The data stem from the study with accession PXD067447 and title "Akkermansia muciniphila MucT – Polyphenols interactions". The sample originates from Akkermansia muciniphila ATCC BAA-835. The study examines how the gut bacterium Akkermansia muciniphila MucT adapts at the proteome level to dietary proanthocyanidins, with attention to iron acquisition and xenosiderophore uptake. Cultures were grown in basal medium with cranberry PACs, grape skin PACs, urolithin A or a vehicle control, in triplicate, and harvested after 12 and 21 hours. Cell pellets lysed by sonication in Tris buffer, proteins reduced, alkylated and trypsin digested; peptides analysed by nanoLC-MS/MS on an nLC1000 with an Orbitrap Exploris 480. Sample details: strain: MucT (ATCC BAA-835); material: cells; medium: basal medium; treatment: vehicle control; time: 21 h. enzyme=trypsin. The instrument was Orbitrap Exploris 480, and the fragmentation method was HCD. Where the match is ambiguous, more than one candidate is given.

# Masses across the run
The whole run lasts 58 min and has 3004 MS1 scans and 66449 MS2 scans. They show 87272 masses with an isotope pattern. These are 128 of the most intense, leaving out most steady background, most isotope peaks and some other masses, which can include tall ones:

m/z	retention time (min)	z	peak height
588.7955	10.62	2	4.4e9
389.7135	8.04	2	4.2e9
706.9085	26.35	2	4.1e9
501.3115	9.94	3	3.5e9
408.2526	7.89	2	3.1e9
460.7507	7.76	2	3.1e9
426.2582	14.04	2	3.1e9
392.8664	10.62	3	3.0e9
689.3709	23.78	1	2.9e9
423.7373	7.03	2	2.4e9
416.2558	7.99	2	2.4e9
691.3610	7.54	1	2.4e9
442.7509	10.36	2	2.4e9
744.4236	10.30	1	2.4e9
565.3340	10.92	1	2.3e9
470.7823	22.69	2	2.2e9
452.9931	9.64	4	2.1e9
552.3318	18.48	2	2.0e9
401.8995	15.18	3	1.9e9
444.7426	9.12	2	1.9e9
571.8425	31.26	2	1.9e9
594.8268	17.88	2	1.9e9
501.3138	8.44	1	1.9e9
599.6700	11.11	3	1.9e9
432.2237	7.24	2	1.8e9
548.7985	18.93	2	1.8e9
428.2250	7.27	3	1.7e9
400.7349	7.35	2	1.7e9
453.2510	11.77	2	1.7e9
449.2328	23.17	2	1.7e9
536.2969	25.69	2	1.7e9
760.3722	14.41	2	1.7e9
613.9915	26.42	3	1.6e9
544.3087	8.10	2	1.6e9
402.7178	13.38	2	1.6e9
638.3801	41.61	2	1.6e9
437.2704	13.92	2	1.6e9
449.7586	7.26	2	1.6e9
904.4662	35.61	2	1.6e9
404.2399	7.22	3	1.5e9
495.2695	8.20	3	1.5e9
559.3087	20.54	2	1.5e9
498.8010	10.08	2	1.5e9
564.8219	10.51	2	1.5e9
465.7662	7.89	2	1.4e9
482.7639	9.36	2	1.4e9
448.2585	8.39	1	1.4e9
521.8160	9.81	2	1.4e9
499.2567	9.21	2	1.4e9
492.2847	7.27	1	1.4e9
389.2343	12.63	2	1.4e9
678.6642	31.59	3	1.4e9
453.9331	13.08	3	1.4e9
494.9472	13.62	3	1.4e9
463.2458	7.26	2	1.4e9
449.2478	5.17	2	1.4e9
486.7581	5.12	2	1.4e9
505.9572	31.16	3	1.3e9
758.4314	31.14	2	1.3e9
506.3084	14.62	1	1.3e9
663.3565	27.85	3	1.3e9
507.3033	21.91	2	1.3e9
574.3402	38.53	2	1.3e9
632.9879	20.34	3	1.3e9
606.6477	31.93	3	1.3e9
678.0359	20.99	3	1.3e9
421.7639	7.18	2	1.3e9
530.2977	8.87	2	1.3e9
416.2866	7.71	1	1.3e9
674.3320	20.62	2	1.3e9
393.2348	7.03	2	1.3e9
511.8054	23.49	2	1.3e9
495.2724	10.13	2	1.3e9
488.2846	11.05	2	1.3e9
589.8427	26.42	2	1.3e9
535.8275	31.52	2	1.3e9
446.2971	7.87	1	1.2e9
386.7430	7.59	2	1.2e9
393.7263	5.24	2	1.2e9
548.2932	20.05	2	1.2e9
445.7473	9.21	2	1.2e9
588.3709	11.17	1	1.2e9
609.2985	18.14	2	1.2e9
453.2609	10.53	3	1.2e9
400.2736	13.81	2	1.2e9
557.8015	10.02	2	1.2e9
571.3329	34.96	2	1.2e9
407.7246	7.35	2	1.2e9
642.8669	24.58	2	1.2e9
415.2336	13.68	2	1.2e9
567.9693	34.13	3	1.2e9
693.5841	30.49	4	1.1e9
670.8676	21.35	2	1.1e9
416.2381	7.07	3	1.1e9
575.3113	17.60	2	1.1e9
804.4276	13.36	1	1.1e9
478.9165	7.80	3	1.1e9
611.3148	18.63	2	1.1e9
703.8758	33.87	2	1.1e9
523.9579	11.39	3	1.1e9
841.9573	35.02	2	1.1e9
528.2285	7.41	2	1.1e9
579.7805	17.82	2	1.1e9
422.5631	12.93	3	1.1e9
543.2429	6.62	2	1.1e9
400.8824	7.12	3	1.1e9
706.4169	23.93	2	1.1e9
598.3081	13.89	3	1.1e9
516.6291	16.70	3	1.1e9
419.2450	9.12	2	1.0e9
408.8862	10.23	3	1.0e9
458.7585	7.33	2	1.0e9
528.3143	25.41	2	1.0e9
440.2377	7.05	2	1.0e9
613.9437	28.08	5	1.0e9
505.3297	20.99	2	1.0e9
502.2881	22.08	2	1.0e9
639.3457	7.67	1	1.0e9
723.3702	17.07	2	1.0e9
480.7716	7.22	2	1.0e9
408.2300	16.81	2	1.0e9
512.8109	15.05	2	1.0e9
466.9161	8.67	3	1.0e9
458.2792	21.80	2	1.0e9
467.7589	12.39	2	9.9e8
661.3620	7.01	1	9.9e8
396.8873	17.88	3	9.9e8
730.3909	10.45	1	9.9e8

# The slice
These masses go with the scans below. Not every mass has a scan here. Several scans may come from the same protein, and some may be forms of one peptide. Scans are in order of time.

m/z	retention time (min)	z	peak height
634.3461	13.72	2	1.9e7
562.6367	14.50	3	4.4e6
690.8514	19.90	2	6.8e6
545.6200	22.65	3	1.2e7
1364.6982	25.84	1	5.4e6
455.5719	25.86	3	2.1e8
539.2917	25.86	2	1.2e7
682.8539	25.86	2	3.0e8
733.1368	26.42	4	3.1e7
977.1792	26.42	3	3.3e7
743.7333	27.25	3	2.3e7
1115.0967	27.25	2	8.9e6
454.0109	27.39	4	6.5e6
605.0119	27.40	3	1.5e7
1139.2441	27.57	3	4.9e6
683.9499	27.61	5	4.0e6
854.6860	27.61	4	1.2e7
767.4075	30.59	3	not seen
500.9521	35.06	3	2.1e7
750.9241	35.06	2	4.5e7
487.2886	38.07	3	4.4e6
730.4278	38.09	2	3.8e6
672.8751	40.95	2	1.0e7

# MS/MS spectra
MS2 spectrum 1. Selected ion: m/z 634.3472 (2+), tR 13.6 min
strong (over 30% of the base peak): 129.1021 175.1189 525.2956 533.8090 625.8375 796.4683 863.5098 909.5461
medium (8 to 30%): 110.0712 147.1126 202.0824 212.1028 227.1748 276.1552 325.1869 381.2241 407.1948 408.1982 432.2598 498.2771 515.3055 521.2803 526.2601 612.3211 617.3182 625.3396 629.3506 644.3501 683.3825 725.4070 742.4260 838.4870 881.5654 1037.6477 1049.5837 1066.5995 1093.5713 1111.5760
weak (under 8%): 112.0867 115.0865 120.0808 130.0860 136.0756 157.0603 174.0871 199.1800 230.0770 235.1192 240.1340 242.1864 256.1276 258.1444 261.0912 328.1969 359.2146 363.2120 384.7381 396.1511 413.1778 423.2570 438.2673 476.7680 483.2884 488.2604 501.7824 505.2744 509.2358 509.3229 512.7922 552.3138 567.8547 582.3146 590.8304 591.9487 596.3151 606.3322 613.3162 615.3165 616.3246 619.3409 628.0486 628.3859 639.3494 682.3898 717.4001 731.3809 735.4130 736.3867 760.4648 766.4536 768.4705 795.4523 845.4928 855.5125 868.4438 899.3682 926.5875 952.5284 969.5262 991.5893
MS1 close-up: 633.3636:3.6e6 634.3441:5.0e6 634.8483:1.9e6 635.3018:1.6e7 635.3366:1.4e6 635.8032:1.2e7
What each peak is: {"y(1)": 175.12, "y(4)": 515.31, "y(5)": 629.35, "y(6)": 742.43, "y(7)": 855.51, "y(9)": 1066.60, "y(9) 2+": 533.81, "y(10) 2+": 590.83, "b(2)": 202.08, "b(4)": 413.18, "b(5)": 526.26, "b(6)": 639.35, "b(10)": 1093.57, "y(4)-NH3": 498.28, "y(5)-NH3": 612.32, "y(6)-NH3": 725.41, "y(6)-NH3 2+": 363.21, "y(7)-NH3": 838.49, "y(8)-NH3": 952.53, "y(8)-NH3 2+": 476.77, "y(9)-NH3": 1049.58, "y(9)-NH3 2+": 525.30, "y(10)-NH3 2+": 582.31, "b(4)-NH3": 396.15, "b(5)-NH3": 509.24, "a(2)": 174.09, "p-H2O 2+": 625.34, "p-NH3 2+": 625.84, "internal LL-CO": 199.18, "internal NP": 212.10, "internal LL": 227.17, "internal PNL": 325.19, "internal PNLL": 438.27, "internal PNLLN": 552.31, "immonium R-NH3": 112.09}
Candidate sequences:
* SNPNLLNPSRR | firm

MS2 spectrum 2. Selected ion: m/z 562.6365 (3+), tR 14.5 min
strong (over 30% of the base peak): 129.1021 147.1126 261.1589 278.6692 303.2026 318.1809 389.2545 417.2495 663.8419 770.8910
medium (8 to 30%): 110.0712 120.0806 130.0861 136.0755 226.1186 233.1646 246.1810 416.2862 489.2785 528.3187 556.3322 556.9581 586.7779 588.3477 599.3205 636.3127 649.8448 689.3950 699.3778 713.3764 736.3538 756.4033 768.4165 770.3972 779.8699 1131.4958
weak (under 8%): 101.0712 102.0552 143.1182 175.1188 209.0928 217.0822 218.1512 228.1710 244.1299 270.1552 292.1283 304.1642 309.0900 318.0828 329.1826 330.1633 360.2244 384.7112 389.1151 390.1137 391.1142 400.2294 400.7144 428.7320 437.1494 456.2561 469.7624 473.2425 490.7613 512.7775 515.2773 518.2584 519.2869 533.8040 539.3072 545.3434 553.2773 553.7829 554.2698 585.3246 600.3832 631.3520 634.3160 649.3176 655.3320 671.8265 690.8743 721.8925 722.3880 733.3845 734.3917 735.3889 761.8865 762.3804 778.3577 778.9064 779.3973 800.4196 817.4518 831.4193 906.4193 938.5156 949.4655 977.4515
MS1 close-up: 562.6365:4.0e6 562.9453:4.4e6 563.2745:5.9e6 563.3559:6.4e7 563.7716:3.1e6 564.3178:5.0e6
What each peak is: {"y(1)": 147.11, "y(2)": 261.16, "y(3)": 360.22, "y(6)": 733.38, "b(8) 2+": 428.73, "b(10) 2+": 533.80, "b(11) 2+": 599.32, "b(12) 2+": 663.84, "b(13) 2+": 713.38, "b(14) 2+": 770.40, "y(1)-H2O": 129.10, "y(1)-NH3": 130.09, "y(2)-NH3": 244.13, "b(12)-NH3 2+": 655.33, "b(14)-NH3 2+": 761.89, "p-NH3 3+": 556.96, "internal LMEV": 473.24, "immonium E": 102.06}
Candidate sequences:
* RIAAGC(pam)GRPLMEVNK | fair

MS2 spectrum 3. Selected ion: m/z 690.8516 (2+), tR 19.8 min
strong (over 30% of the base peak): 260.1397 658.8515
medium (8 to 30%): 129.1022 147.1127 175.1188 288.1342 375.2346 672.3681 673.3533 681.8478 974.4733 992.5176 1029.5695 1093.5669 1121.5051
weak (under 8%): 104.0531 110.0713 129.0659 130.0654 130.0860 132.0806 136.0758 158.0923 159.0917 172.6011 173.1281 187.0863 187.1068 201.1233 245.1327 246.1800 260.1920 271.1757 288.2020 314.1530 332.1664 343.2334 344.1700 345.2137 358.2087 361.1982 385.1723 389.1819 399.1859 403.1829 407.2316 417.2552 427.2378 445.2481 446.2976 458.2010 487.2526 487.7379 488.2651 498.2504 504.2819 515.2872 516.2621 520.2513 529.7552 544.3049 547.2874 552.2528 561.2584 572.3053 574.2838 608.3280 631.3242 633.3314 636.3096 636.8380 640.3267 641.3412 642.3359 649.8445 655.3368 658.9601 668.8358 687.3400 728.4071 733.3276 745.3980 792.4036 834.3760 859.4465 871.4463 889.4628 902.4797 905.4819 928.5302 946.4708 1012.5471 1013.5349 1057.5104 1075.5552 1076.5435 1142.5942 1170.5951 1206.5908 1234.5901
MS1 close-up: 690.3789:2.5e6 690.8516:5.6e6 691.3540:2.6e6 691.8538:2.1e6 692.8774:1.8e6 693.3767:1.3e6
What each peak is: {"y(1)": 147.11, "y(3)": 407.23, "y(6)": 792.40, "y(7)": 905.48, "y(8)": 992.52, "y(9)": 1093.57, "y(9) 2+": 547.29, "y(10) 2+": 640.33, "b(2)": 288.13, "b(3)": 389.18, "b(6)": 745.40, "b(7)": 859.45, "b(8)": 974.47, "b(8) 2+": 487.74, "b(9)": 1121.51, "b(9) 2+": 561.26, "b(10)": 1234.59, "y(1)-H2O": 129.10, "y(1)-NH3": 130.09, "y(3)-CH4SO": 343.23, "y(5)-CH4SO": 572.31, "y(6)-CH4SO": 728.41, "y(9)-CH4SO": 1029.57, "y(9)-H2O": 1075.56, "y(9)-NH3": 1076.54, "y(9)-CH4SO 2+": 515.29, "y(10)-CH4SO 2+": 608.33, "y(10)-H2O 2+": 631.32, "b(4)-H2O": 458.20, "b(9)-CH4SO": 1057.51, "b(9)-H2O 2+": 552.25, "b(10)-CH4SO": 1170.60, "a(2)": 260.14, "a(8)": 946.47, "a(10)": 1206.59, "p-CH4SO 2+": 658.85, "p-H2O 2+": 681.85, "immonium M": 104.05, "immonium W": 159.09}
Candidate sequences:
* TWTSLRNDM(ox)IK | firm

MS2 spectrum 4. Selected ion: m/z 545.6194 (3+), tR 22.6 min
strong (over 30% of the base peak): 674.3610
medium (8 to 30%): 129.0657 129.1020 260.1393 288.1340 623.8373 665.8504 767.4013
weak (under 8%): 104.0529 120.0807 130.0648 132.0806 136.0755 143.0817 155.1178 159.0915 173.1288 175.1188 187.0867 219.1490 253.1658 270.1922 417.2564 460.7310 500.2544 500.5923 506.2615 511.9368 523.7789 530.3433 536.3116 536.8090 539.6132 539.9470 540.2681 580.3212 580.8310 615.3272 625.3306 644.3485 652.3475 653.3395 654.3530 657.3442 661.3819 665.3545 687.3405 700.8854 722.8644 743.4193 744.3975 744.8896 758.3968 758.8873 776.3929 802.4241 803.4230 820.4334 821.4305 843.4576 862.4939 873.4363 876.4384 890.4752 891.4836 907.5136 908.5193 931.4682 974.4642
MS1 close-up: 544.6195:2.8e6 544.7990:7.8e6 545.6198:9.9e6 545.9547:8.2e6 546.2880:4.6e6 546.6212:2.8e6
Compared with scan 3, this peptide measures about 254.15 Da heavier. Recurring here: scan 3's b(2) and b(8). Shifted by that mass, divided by the ion's charge: scan 3's y(3) to 661.38 (y(5) here), y(9) 2+ to 674.36 (y(11) 2+ here), y(10) 2+ to 767.40 (y(12) 2+ here).
What each peak is: {"y(1)": 175.12, "y(3)": 417.26, "y(4)": 530.34, "y(5)": 661.38, "y(8) 2+": 523.78, "y(9) 2+": 580.32, "y(10) 2+": 623.84, "y(11) 2+": 674.36, "y(12) 2+": 767.40, "y(12) 3+": 511.94, "b(2)": 288.13, "b(8)": 974.46, "y(5)-NH3": 644.35, "y(6)-H2O": 758.40, "y(10)-NH3 2+": 615.33, "y(11)-H2O 2+": 665.35, "y(11)-NH3 2+": 665.85, "y(12)-NH3 2+": 758.89, "a(2)": 260.14, "p-H2O 3+": 539.61, "p-NH3 3+": 539.95, "internal LR": 270.19, "immonium M": 104.05, "immonium W": 159.09}
Candidate sequences:
* TWTSLRNDMIKNR | firm

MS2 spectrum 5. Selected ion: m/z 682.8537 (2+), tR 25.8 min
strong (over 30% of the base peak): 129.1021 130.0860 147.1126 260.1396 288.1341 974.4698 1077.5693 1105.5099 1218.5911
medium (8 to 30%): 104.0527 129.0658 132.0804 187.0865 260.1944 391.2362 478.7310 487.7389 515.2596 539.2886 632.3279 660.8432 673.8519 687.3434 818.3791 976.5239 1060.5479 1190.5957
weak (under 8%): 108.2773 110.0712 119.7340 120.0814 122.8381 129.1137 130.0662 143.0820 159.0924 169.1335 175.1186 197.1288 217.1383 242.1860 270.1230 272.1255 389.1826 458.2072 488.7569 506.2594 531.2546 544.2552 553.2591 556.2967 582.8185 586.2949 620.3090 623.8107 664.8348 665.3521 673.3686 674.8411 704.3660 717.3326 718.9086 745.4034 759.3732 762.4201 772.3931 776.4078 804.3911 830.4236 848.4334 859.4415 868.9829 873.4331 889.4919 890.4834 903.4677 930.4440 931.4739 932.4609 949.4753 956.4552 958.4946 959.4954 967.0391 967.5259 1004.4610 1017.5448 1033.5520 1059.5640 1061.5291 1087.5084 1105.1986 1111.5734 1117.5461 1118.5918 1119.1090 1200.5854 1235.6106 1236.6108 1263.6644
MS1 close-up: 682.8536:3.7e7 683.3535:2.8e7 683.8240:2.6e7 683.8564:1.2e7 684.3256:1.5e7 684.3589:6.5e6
Compared with scan 3, this peptide measures about 16.00 Da lighter. Shared peaks include that scan's b(2), b(3), b(6), b(7), b(8), b(8) 2+ and y(1). Shifted by that mass, divided by the ion's charge: scan 3's b(9) to 1105.51, b(9) 2+ to 553.26, b(10) to 1218.59, y(3) to 391.24, y(6) to 776.41.
What each peak is: {"y(1)": 147.11, "y(2)": 260.19, "y(3)": 391.24, "y(4)": 506.26, "y(5)": 620.31, "y(6)": 776.41, "y(7)": 889.49, "y(8)": 976.52, "y(9)": 1077.57, "y(9) 2+": 539.29, "y(10)": 1263.66, "y(10) 2+": 632.33, "b(2)": 288.13, "b(3)": 389.18, "b(6)": 745.40, "b(7)": 859.44, "b(8)": 974.47, "b(8) 2+": 487.74, "b(9)": 1105.51, "b(9) 2+": 553.26, "b(10)": 1218.59, "y(1)-H2O": 129.10, "y(1)-NH3": 130.09, "y(2)-H2O": 242.19, "y(6)-NH3": 759.37, "y(8)-NH3": 959.50, "y(9)-H2O": 1059.56, "y(9)-NH3": 1060.55, "y(10)-NH3 2+": 623.81, "b(2)-H2O": 270.12, "b(4)-H2O": 458.21, "b(8)-H2O": 956.46, "b(8)-H2O 2+": 478.73, "b(9)-H2O": 1087.51, "b(9)-H2O 2+": 544.26, "b(10)-H2O": 1200.59, "a(2)": 260.14, "a(10)": 1190.60, "p-H2O 2+": 673.85, "immonium M": 104.05, "immonium R": 129.11, "immonium W": 159.09}
Candidate sequences:
* TWTSLRNDMIK | firm

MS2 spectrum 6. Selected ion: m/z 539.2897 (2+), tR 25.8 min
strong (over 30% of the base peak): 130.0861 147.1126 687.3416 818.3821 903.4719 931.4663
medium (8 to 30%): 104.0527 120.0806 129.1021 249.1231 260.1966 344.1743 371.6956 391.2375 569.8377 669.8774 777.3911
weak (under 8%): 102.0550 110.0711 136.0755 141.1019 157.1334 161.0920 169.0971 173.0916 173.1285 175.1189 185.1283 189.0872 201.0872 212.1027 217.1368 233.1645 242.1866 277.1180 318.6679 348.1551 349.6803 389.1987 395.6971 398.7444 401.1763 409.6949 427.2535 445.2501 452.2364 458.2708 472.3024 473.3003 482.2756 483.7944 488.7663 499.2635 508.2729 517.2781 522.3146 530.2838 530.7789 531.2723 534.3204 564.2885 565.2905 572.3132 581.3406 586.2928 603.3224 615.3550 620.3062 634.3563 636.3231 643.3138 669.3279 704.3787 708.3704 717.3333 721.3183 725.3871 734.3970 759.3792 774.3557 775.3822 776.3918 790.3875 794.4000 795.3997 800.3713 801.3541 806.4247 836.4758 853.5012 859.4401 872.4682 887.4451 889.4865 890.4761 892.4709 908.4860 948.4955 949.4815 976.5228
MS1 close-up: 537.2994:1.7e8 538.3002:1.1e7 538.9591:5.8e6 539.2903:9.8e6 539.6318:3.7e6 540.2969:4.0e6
Relative to scan 5, this peptide measures about 287.13 Da lighter. The peaks in common include scan 5's y(1), y(2), y(3), y(5), y(7) and y(8). Moved by the same mass, divided by the ion's charge: that scan's b(6) to 458.27 (b(4) here), b(7) to 572.31 (b(5) here), b(8) to 687.34 (b(6) here), b(8) 2+ to 344.17 (b(6) 2+ here), b(9) to 818.38 (b(7) here).
What each peak is: {"y(1)": 147.11, "y(2)": 260.20, "y(3)": 391.24, "y(5)": 620.31, "y(7)": 889.49, "y(7) 2+": 445.25, "y(8)": 976.52, "y(8) 2+": 488.77, "b(2)": 189.09, "b(4)": 458.27, "b(5)": 572.31, "b(6)": 687.34, "b(6) 2+": 344.17, "b(7)": 818.38, "b(7) 2+": 409.69, "b(8)": 931.47, "y(1)-H2O": 129.10, "y(1)-NH3": 130.09, "y(2)-H2O": 242.19, "y(6)-NH3": 759.38, "y(7)-NH3": 872.47, "b(6)-H2O": 669.33, "b(7)-H2O": 800.37, "b(7)-NH3": 801.35, "a(2)": 161.09, "a(7)": 790.39, "a(8)": 903.47, "p-H2O 2+": 530.28, "p-NH3 2+": 530.78, "internal LRND": 499.26, "immonium M": 104.05}
Candidate sequences:
* TSLRNDMIK | firm

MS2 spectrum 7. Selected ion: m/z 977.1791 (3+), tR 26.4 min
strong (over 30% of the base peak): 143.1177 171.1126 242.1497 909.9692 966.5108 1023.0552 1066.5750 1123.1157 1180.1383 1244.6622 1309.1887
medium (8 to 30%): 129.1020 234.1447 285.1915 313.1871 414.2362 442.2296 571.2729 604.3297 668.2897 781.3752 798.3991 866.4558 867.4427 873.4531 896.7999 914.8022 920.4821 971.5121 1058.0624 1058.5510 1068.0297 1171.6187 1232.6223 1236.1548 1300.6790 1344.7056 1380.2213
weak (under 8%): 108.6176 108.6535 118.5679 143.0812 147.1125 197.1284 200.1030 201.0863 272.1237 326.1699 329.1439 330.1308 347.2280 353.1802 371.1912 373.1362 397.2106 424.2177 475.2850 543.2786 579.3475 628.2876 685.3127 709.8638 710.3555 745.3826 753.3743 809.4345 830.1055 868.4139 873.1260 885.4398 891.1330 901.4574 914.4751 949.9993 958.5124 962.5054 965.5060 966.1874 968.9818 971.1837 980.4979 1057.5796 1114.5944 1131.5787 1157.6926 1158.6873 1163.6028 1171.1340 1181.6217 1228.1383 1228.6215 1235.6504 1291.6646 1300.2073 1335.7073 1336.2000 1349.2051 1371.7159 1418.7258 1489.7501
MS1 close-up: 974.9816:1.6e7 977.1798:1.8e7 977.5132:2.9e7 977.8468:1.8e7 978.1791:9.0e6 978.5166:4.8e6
What each peak is: {"y(1)": 147.11, "y(2)": 234.14, "y(3)": 347.23, "y(4)": 475.29, "y(5)": 604.33, "y(9)": 1131.58, "y(10)": 1232.62, "y(12)": 1418.73, "y(12) 2+": 709.86, "y(13)": 1489.75, "y(13) 2+": 745.38, "y(14) 2+": 809.43, "y(15) 2+": 866.46, "y(16) 2+": 909.97, "y(17) 2+": 966.51, "y(18) 2+": 1023.06, "y(19) 2+": 1066.58, "y(20) 2+": 1123.12, "y(21) 2+": 1180.14, "y(22) 2+": 1244.66, "y(23) 2+": 1309.19, "y(24) 2+": 1344.71, "y(24) 3+": 896.80, "y(25) 2+": 1380.22, "y(25) 3+": 920.48, "b(2)": 171.11, "b(3)": 242.15, "b(4)": 313.19, "b(5)": 442.23, "b(6)": 571.27, "b(7)": 685.31, "b(8)": 798.40, "b(9)": 885.44, "b(22) 2+": 1163.60, "b(23) 2+": 1228.14, "y(1)-H2O": 129.10, "y(16)-NH3 2+": 901.46, "y(19)-H2O 2+": 1057.58, "y(19)-NH3 2+": 1058.06, "y(20)-NH3 2+": 1114.59, "y(21)-H2O 2+": 1171.13, "y(21)-NH3 2+": 1171.62, "y(22)-H2O 2+": 1235.65, "y(22)-NH3 2+": 1236.15, "y(23)-NH3 2+": 1300.68, "y(24)-H2O 2+": 1335.71, "y(24)-NH3 2+": 1336.20, "y(25)-NH3 2+": 1371.72, "b(5)-H2O": 424.22, "b(7)-NH3": 668.29, "b(8)-NH3": 781.38, "b(9)-NH3": 868.41, "b(10)-H2O": 980.50, "b(12)-NH3": 1181.62, "a(2)": 143.12, "a(4)": 285.19, "a(5)": 414.24, "a(6)": 543.28, "p-H2O 3+": 971.18, "p-NH3 3+": 971.51, "internal AA": 143.08, "internal AE": 201.09, "internal AAE": 272.12, "internal AEE": 330.13, "internal EQL-H2O": 353.18, "internal EQL": 371.19, "internal EEN": 373.14}
Candidate sequences:
* GLAAEENLSLISNKASVTQQRDEQLSK | firm

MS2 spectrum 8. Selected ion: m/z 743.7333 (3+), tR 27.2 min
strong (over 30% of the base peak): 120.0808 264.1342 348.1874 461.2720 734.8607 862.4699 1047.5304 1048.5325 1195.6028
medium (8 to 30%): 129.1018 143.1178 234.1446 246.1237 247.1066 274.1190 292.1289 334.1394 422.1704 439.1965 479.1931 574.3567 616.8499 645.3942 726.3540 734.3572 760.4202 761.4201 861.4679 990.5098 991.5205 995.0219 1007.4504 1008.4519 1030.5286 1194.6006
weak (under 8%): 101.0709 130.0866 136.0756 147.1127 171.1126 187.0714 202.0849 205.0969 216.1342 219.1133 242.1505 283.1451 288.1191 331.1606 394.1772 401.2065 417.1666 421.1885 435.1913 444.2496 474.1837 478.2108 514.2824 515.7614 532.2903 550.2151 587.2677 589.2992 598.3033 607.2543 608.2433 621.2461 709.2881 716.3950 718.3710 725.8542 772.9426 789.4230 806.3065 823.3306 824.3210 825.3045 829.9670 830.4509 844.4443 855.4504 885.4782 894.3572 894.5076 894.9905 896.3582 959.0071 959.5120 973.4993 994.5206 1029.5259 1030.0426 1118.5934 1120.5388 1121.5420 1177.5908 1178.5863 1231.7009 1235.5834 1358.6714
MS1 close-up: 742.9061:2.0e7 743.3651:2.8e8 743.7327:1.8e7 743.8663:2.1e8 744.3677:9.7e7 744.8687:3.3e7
Compared with scan 7, the neutral mass is about 700.34 Da lighter. Recurring here: scan 7's b(2) and b(3). Shifted by that mass, divided by the ion's charge: that scan's y(10) to 532.29 (y(4) here), y(13) to 789.42 (y(7) here), y(19) 2+ to 716.40 (y(13) 2+ here), y(20) 2+ to 772.94 (y(14) 2+ here), y(21) 2+ to 829.97 (y(15) 2+ here).
What each peak is: {"y(4)": 532.29, "y(7)": 789.42, "y(10)": 1118.59, "y(13) 2+": 716.40, "y(14) 2+": 772.94, "y(15) 2+": 829.97, "y(17) 2+": 959.01, "y(18) 2+": 994.52, "y(19) 2+": 1030.04, "b(2)": 171.11, "b(3)": 242.15, "y(16)-H2O 2+": 885.48, "a(2)": 143.12, "immonium Q": 101.07, "y(17) 2+ iso1": 959.51, "y(18) 2+ iso1": 995.02}
Candidate sequences:
* GLAAEENLSLISNKASVTQQR | good
Likely also present: QYFGETDAIINSK (2+, m/z 743.37): y(1) 147.11, y(2) 234.14, b(2) 292.13, y(3) 348.19, b(3) 439.20, y(4) 461.27, y(5) 574.36, y(6) 645.39, y(7) 760.42, y(8) 861.47, y(9) 990.51, y(10) 1047.53, y(11) 1194.60

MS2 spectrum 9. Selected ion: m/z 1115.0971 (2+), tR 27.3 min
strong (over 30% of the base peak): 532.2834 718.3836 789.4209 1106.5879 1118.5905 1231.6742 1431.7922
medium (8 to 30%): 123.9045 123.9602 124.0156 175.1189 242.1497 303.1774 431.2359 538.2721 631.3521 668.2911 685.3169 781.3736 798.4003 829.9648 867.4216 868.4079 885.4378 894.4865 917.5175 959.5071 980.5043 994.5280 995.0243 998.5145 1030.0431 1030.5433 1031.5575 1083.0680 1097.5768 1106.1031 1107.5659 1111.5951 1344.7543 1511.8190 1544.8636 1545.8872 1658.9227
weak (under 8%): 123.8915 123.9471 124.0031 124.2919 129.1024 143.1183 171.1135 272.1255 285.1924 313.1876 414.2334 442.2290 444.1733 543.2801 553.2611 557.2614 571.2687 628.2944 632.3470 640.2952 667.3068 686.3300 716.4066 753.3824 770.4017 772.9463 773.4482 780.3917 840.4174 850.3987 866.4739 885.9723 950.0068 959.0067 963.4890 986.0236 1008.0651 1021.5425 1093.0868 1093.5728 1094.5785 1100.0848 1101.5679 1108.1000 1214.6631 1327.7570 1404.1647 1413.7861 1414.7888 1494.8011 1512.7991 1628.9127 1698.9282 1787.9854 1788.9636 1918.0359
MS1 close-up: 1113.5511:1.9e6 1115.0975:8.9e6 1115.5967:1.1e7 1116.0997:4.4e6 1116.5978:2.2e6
The same neutral mass as scan 8, in a different charge state and at about the same time. Recurring here: that scan's y(7), y(10), y(13) 2+, y(14) 2+, y(15) 2+, y(17) 2+, y(18) 2+ and y(19) 2+.
What each peak is: {"y(1)": 175.12, "y(2)": 303.18, "y(3)": 431.24, "y(4)": 532.28, "y(5)": 631.35, "y(6)": 718.38, "y(7)": 789.42, "y(8)": 917.52, "y(9)": 1031.56, "y(10)": 1118.59, "y(11)": 1231.67, "y(12)": 1344.75, "y(13)": 1431.79, "y(13) 2+": 716.41, "y(14)": 1544.86, "y(14) 2+": 772.95, "y(15)": 1658.92, "y(15) 2+": 829.96, "y(16) 2+": 894.49, "y(17) 2+": 959.01, "y(18) 2+": 994.53, "y(19) 2+": 1030.04, "b(2)": 171.11, "b(3)": 242.15, "b(4)": 313.19, "b(5)": 442.23, "b(6)": 571.27, "b(7)": 685.32, "b(8)": 798.40, "b(9)": 885.44, "b(10)": 998.51, "b(11)": 1111.60, "b(15)": 1511.82, "y(10)-NH3": 1101.57, "y(13)-H2O": 1413.79, "y(16)-NH3 2+": 885.97, "y(17)-H2O 2+": 950.01, "b(6)-H2O": 553.26, "b(7)-H2O": 667.31, "b(7)-NH3": 668.29, "b(8)-H2O": 780.39, "b(8)-NH3": 781.37, "b(9)-H2O": 867.42, "b(9)-NH3": 868.41, "b(10)-H2O": 980.50, "b(11)-NH3": 1094.58, "a(2)": 143.12, "a(4)": 285.19, "a(5)": 414.23, "a(6)": 543.28, "a(8)": 770.40, "p-NH3 2+": 1106.59, "internal AAE": 272.13, "internal AEEN": 444.17, "y(14) 2+ iso1": 773.45, "y(17) 2+ iso1": 959.51, "y(18) 2+ iso1": 995.02, "y(19) 2+ iso1": 1030.54}
Candidate sequences:
* GLAAEENLSLISNKASVTQQR | firm

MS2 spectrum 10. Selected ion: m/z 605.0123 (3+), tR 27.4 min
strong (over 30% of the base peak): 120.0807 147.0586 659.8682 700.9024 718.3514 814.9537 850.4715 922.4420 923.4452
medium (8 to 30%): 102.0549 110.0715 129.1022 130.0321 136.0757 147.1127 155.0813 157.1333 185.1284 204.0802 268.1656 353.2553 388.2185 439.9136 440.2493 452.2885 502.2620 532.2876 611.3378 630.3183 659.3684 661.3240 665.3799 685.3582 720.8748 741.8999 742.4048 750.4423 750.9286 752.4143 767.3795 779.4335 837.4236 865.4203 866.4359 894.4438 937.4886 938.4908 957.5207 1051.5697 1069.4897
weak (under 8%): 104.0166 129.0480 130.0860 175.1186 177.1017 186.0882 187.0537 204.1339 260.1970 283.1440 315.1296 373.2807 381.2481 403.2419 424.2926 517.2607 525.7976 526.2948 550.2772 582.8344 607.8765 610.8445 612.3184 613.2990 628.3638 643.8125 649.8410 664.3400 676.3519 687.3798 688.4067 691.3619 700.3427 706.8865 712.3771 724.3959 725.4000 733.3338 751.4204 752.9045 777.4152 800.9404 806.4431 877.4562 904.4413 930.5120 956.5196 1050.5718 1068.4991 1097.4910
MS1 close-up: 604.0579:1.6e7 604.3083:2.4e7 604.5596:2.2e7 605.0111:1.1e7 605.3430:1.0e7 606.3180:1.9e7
What each peak is: {"y(1)": 147.11, "y(2)": 260.20, "y(3)": 373.28, "y(13) 2+": 750.93, "y(14) 2+": 779.43, "y(15) 2+": 814.95, "y(16) 2+": 850.47, "b(2)": 185.13, "b(11) 2+": 550.28, "b(14) 2+": 720.87, "b(15) 2+": 777.42, "y(1)-H2O": 129.10, "y(1)-NH3": 130.09, "y(13)-NH3 2+": 742.40, "y(15)-NH3 2+": 806.44, "a(2)": 157.13, "immonium E": 102.05}
Candidate sequences:
* IAAGCGRPLMEVNKLIK | firm

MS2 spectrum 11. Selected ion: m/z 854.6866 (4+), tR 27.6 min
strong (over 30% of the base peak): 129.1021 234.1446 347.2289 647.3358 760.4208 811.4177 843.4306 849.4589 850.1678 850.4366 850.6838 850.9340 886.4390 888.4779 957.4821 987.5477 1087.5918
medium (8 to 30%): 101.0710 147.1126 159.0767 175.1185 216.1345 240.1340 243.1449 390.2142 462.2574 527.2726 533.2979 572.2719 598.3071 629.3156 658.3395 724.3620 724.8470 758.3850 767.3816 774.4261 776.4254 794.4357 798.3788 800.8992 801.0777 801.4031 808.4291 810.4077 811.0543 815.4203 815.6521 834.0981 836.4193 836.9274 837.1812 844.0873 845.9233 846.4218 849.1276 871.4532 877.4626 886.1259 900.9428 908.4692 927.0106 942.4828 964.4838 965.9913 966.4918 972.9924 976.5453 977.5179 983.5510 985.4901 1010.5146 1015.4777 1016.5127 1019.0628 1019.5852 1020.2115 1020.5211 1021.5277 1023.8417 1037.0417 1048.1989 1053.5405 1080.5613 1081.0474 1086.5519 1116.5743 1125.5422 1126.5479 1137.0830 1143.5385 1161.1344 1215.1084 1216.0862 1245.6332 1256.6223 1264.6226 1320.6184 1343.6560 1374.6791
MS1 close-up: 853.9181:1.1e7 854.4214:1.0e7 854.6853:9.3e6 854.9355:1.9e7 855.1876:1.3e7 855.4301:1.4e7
What each peak is: {"y(1)": 147.11, "y(2)": 234.14, "y(3)": 347.23, "y(4)": 462.26, "y(5)": 533.30, "y(6)": 647.34, "y(7)": 760.42, "y(8)": 888.48, "y(9)": 987.55, "y(10)": 1116.57, "y(11)": 1245.63, "y(12)": 1374.68, "y(14) 2+": 808.43, "y(16) 2+": 908.47, "y(17) 2+": 972.99, "y(18) 2+": 1037.04, "y(19) 2+": 1080.56, "y(20) 2+": 1137.08, "y(21) 3+": 801.08, "y(27) 3+": 1053.54, "y(28) 3+": 1086.55, "y(29) 4+": 836.93, "b(2)": 159.08, "b(8)": 886.44, "b(9)": 1015.48, "b(10)": 1143.54, "b(10) 2+": 572.27, "b(11)": 1256.62, "b(12)": 1343.66, "b(14) 2+": 800.90, "b(15) 2+": 836.42, "b(16) 2+": 900.94, "b(17) 2+": 957.48, "b(18) 2+": 1021.53, "b(19) 3+": 724.36, "b(20) 3+": 767.38, "b(21) 2+": 1215.11, "b(21) 3+": 810.41, "b(22) 2+": 1264.62, "b(22) 3+": 843.43, "b(26) 3+": 985.49, "b(27) 3+": 1023.84, "y(1)-H2O": 129.10, "y(2)-H2O": 216.13, "y(6)-H2O": 629.32, "y(8)-NH3": 871.45, "y(17)-NH3 2+": 964.48, "b(3)-H2O": 240.13, "b(10)-H2O": 1125.54, "p-NH3 4+": 850.44, "immonium Q": 101.07, "b(14) 2+ iso1": 801.40, "y(29) 4+ iso1": 837.18, "p-NH3 4+ iso1": 850.68, "p-NH3 4+ iso2": 850.93, "b(10)-H2O iso1": 1126.55}
Candidate sequences:
* ASVTQQRDEQLSKEAELKEEEVQLNADLSK | firm

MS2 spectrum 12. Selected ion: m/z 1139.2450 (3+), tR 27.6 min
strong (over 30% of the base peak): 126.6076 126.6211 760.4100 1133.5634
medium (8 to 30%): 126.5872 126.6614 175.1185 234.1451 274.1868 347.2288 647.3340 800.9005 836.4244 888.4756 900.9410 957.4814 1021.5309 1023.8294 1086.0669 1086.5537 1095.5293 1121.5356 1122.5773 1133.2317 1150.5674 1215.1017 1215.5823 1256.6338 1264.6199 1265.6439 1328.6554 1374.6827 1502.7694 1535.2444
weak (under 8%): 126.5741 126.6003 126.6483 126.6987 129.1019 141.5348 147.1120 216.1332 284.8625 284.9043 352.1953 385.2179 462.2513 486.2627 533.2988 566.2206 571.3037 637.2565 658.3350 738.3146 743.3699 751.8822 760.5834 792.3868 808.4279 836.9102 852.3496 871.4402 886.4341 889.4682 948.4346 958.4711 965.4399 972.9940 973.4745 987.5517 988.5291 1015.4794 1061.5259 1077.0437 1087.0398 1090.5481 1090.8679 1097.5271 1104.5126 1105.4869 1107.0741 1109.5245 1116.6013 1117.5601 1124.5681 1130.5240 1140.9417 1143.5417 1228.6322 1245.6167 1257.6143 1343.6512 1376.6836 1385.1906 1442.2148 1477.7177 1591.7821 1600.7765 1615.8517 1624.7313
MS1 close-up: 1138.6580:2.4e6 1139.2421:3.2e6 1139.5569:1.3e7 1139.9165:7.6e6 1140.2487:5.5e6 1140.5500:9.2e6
Same neutral mass as scan 11, in a different charge state and at about the same time. The peaks in common include that scan's y(7), y(8), y(9), y(11), y(12), y(14) 2+, y(17) 2+ and y(28) 3+.
What each peak is: {"y(1)": 147.11, "y(2)": 234.15, "y(3)": 347.23, "y(4)": 462.25, "y(5)": 533.30, "y(6)": 647.33, "y(7)": 760.41, "y(8)": 888.48, "y(9)": 987.55, "y(10)": 1116.60, "y(11)": 1245.62, "y(12)": 1374.68, "y(13)": 1502.77, "y(13) 2+": 751.88, "y(14)": 1615.85, "y(14) 2+": 808.43, "y(17) 2+": 972.99, "y(22) 2+": 1265.64, "y(28) 3+": 1086.55, "b(8)": 886.43, "b(9)": 1015.48, "b(10)": 1143.54, "b(11)": 1256.63, "b(12)": 1343.65, "b(14)": 1600.78, "b(14) 2+": 800.90, "b(15) 2+": 836.42, "b(16) 2+": 900.94, "b(17) 2+": 957.48, "b(18) 2+": 1021.53, "b(19) 2+": 1086.07, "b(20) 2+": 1150.57, "b(21) 2+": 1215.10, "b(22) 2+": 1264.62, "b(23) 2+": 1328.66, "b(24) 2+": 1385.19, "b(25) 2+": 1442.21, "b(26) 2+": 1477.72, "b(27) 2+": 1535.24, "b(28) 2+": 1591.78, "y(1)-H2O": 129.10, "y(2)-H2O": 216.13, "y(8)-NH3": 871.44, "y(13)-NH3 2+": 743.37, "b(14)-NH3 2+": 792.39, "b(19)-H2O 2+": 1077.04, "b(24)-NH3 2+": 1376.68, "a(11)": 1228.63, "p-H2O 3+": 1133.23, "p-NH3 3+": 1133.56}
Candidate sequences:
* ASVTQQRDEQLSKEAELKEEEVQLNADLSK | firm

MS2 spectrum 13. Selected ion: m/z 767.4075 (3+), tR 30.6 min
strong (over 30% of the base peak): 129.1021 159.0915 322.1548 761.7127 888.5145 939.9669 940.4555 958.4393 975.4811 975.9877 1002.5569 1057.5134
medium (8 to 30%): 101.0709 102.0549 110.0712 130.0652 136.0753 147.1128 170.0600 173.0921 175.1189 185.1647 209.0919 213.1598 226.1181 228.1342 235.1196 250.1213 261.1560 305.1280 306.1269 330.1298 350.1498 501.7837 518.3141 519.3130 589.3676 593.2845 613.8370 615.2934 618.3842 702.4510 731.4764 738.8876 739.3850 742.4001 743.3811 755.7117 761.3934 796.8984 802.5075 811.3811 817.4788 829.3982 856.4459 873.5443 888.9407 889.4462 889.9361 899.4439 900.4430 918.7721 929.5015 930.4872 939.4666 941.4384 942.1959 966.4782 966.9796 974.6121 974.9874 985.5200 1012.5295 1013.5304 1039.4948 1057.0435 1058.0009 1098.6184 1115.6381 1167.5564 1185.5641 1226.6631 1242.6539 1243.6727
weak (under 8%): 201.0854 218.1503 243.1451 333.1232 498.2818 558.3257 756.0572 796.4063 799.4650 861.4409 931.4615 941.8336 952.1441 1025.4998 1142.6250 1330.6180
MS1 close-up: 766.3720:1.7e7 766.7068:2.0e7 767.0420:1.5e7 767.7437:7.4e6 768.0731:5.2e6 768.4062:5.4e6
What each peak is: {"y(1)": 147.11, "y(2)": 261.16, "y(5)": 589.37, "y(6)": 702.45, "y(7)": 817.48, "y(8)": 888.51, "y(9)": 1002.56, "y(9) 2+": 501.78, "y(10)": 1115.64, "y(10) 2+": 558.33, "y(16) 2+": 929.50, "b(2)": 201.09, "b(3)": 330.13, "b(7)": 829.40, "b(8)": 958.44, "b(9)": 1057.51, "b(10)": 1185.56, "b(10) 2+": 593.28, "y(1)-H2O": 129.10, "y(2)-H2O": 243.15, "y(7)-H2O": 799.47, "y(10)-NH3": 1098.62, "y(11)-NH3 2+": 613.84, "y(15)-H2O 2+": 856.45, "b(7)-H2O": 811.38, "b(9)-H2O": 1039.49, "b(10)-H2O": 1167.56, "a(1)": 102.05, "a(2)": 173.09, "immonium Q": 101.07}
Candidate sequences:
* EAELKEEEVQLNADLSKINK | firm

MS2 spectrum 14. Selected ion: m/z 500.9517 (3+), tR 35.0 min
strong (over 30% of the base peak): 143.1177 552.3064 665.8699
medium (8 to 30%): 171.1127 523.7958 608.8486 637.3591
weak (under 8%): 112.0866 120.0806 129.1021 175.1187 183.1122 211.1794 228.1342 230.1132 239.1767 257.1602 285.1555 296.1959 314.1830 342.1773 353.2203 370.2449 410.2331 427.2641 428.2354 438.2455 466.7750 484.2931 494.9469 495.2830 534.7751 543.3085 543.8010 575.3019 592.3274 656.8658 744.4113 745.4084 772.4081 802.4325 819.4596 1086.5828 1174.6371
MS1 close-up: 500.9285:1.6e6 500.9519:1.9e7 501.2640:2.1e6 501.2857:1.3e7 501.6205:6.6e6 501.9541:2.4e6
What each peak is: {"y(1)": 175.12, "y(5)": 592.33, "y(8)": 819.46, "y(8) 2+": 410.23, "y(9) 2+": 466.78, "y(10) 2+": 495.28, "y(11) 2+": 523.80, "y(12) 2+": 552.31, "y(13) 2+": 608.85, "y(14) 2+": 637.36, "y(15) 2+": 665.87, "b(2)": 171.11, "b(3)": 228.13, "b(4)": 285.16, "y(4)-NH3": 428.24, "y(5)-NH3": 575.30, "y(7)-NH3": 745.41, "y(8)-NH3": 802.43, "y(12)-NH3": 1086.58, "a(2)": 143.12, "a(4)": 257.16, "p-H2O 3+": 494.95, "immonium R-NH3": 112.09, "immonium F": 120.08}
Candidate sequences:
* GLGGLGGGLGGLFGGRR | firm

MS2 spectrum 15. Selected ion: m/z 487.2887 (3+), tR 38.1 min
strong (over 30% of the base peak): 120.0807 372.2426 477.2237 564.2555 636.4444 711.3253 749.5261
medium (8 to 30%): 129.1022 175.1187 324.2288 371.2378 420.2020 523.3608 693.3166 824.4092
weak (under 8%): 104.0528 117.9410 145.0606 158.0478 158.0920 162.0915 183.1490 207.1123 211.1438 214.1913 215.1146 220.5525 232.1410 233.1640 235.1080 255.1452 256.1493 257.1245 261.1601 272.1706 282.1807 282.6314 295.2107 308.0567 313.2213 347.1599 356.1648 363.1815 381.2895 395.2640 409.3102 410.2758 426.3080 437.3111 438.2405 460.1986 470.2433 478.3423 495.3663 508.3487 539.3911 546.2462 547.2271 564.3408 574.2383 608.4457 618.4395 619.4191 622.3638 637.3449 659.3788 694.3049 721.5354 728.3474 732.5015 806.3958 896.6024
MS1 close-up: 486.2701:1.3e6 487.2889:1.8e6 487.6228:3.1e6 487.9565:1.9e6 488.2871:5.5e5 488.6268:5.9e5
What each peak is: {"y(1)": 175.12, "y(2)": 232.14, "y(3)": 363.18, "y(4)": 420.20, "y(5)": 477.22, "y(6)": 564.26, "y(6) 2+": 282.63, "y(7)": 711.33, "y(7) 2+": 356.16, "y(8)": 824.41, "b(3)": 313.22, "b(4)": 410.28, "b(5)": 523.36, "b(6)": 636.44, "b(7)": 749.53, "b(8)": 896.60, "y(1)-NH3": 158.09, "y(2)-NH3": 215.11, "y(5)-NH3": 460.20, "y(6)-H2O": 546.25, "y(6)-NH3": 547.23, "y(7)-H2O": 693.32, "y(7)-H2O 2+": 347.16, "y(8)-H2O": 806.40, "b(3)-H2O": 295.21, "b(6)-H2O": 618.44, "b(6)-NH3": 619.42, "b(7)-NH3": 732.50, "a(2)": 214.19, "a(5)": 495.37, "a(6)": 608.45, "a(7)": 721.54, "internal SG": 145.06, "internal PL-CO": 183.15, "internal FS-CO": 207.11, "internal PL": 211.14, "internal LF-CO": 233.16, "internal FS": 235.11, "internal LF": 261.16, "internal LAP": 282.18, "internal PLL": 324.23, "internal LAPL": 395.26, "internal PLLL": 437.31, "immonium M": 104.05, "immonium F": 120.08}
Candidate sequences:
* KLAPLLLFSGGMGR | firm

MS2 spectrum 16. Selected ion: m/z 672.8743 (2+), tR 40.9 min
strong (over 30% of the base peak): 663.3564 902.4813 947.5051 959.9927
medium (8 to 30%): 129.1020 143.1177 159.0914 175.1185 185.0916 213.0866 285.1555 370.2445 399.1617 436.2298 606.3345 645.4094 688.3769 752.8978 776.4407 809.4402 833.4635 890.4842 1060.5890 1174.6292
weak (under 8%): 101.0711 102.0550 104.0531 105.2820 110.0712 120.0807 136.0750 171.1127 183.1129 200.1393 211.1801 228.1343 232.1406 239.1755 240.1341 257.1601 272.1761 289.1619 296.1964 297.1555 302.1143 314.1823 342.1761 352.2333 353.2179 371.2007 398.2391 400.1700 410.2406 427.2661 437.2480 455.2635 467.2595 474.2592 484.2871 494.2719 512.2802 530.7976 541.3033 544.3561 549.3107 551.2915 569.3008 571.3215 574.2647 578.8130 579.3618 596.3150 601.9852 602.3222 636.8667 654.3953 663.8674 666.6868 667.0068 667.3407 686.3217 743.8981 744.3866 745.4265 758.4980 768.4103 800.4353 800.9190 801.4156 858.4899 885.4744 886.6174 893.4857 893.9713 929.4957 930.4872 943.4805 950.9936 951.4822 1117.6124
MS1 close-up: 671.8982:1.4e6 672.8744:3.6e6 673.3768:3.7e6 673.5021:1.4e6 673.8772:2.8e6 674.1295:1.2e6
Relative to scan 14, this peptide measures about 156.10 Da lighter. The peaks in common include scan 14's b(2), b(3), b(4) and y(1). Moved by the same mass, divided by the ion's charge: that scan's y(5) to 436.23 (y(4) here), y(8) to 663.36 (y(7) here), y(12) 2+ to 474.26 (y(11) 2+ here), y(13) 2+ to 530.80 (y(12) 2+ here).
What each peak is: {"y(1)": 175.12, "y(2)": 232.14, "y(3)": 289.16, "y(4)": 436.23, "y(5)": 549.31, "y(6)": 606.33, "y(7)": 663.36, "y(8)": 776.44, "y(9)": 833.46, "y(10)": 890.48, "y(11)": 947.51, "y(11) 2+": 474.26, "y(12)": 1060.59, "y(12) 2+": 530.80, "y(13)": 1117.61, "y(14)": 1174.63, "b(2)": 171.11, "b(3)": 228.13, "b(4)": 285.16, "b(5)": 398.24, "b(6)": 455.26, "b(7)": 512.28, "b(8)": 569.30, "y(11)-NH3": 930.49, "b(6)-H2O": 437.25, "b(7)-H2O": 494.27, "b(8)-H2O": 551.29, "a(2)": 143.12, "a(3)": 200.14, "a(4)": 257.16, "a(5)": 370.24, "a(6)": 427.27, "a(7)": 484.29, "p-H2O 2+": 663.87, "immonium F": 120.08}
Candidate sequences:
* GLGGLGGGLGGLFGGR | firm

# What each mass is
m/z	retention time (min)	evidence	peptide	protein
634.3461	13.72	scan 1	SNPNLLNPSRR	ffh
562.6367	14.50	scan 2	RIAAGC(pam)GRPLMEVNK (uncertain)	ffh, if the peptide is right
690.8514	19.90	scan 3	TWTSLRNDM(ox)IK	Uncharacterized protein (B2URH0)
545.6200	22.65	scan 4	TWTSLRNDMIKNR	Uncharacterized protein (B2URH0)
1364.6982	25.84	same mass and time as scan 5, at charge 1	TWTSLRNDMIK	Uncharacterized protein (B2URH0)
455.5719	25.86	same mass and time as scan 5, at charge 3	TWTSLRNDMIK	Uncharacterized protein (B2URH0)
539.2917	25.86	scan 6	TSLRNDMIK	Uncharacterized protein (B2URH0)
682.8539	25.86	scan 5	TWTSLRNDMIK	Uncharacterized protein (B2URH0)
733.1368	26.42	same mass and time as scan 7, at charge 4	GLAAEENLSLISNKASVTQQRDEQLSK	Uncharacterized protein (B2URH0)
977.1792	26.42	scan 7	GLAAEENLSLISNKASVTQQRDEQLSK	Uncharacterized protein (B2URH0)
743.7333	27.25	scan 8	GLAAEENLSLISNKASVTQQR	Uncharacterized protein (B2URH0)
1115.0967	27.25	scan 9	GLAAEENLSLISNKASVTQQR	Uncharacterized protein (B2URH0)
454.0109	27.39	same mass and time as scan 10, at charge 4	IAAGCGRPLMEVNKLIK	ffh
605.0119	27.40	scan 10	IAAGCGRPLMEVNKLIK	ffh
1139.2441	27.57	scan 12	ASVTQQRDEQLSKEAELKEEEVQLNADLSK	Uncharacterized protein (B2URH0)
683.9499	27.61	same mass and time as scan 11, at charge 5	ASVTQQRDEQLSKEAELKEEEVQLNADLSK	Uncharacterized protein (B2URH0)
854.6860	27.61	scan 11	ASVTQQRDEQLSKEAELKEEEVQLNADLSK	Uncharacterized protein (B2URH0)
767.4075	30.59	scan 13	EAELKEEEVQLNADLSKINK	Uncharacterized protein (B2URH0)
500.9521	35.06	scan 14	GLGGLGGGLGGLFGGRR	ffh
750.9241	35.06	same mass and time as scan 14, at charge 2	GLGGLGGGLGGLFGGRR	ffh
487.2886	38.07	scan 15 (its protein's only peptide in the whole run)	KLAPLLLFSGGMGR	DUF218 domain-containing protein (B2UMN5) (rests on one peptide)
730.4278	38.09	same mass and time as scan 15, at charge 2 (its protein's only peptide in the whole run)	KLAPLLLFSGGMGR	DUF218 domain-containing protein (B2UMN5) (rests on one peptide)
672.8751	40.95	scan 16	GLGGLGGGLGGLFGGR	ffh

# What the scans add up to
- Scans 1, 10, 14 and 16: 4 peptides of Signal recognition particle protein (ffh, B2UPS9). These scans cover residues 387-397, 400-416 and 463-479 of its 479 residues. Scan 2 may belong here too.
- Scans 3, 4, 5, 6, 7, 8, 9, 11, 12 and 13: 7 peptides of Uncharacterized protein (Amuc_1230, B2URH0). These scans cover residues 51-110 of its 271 residues.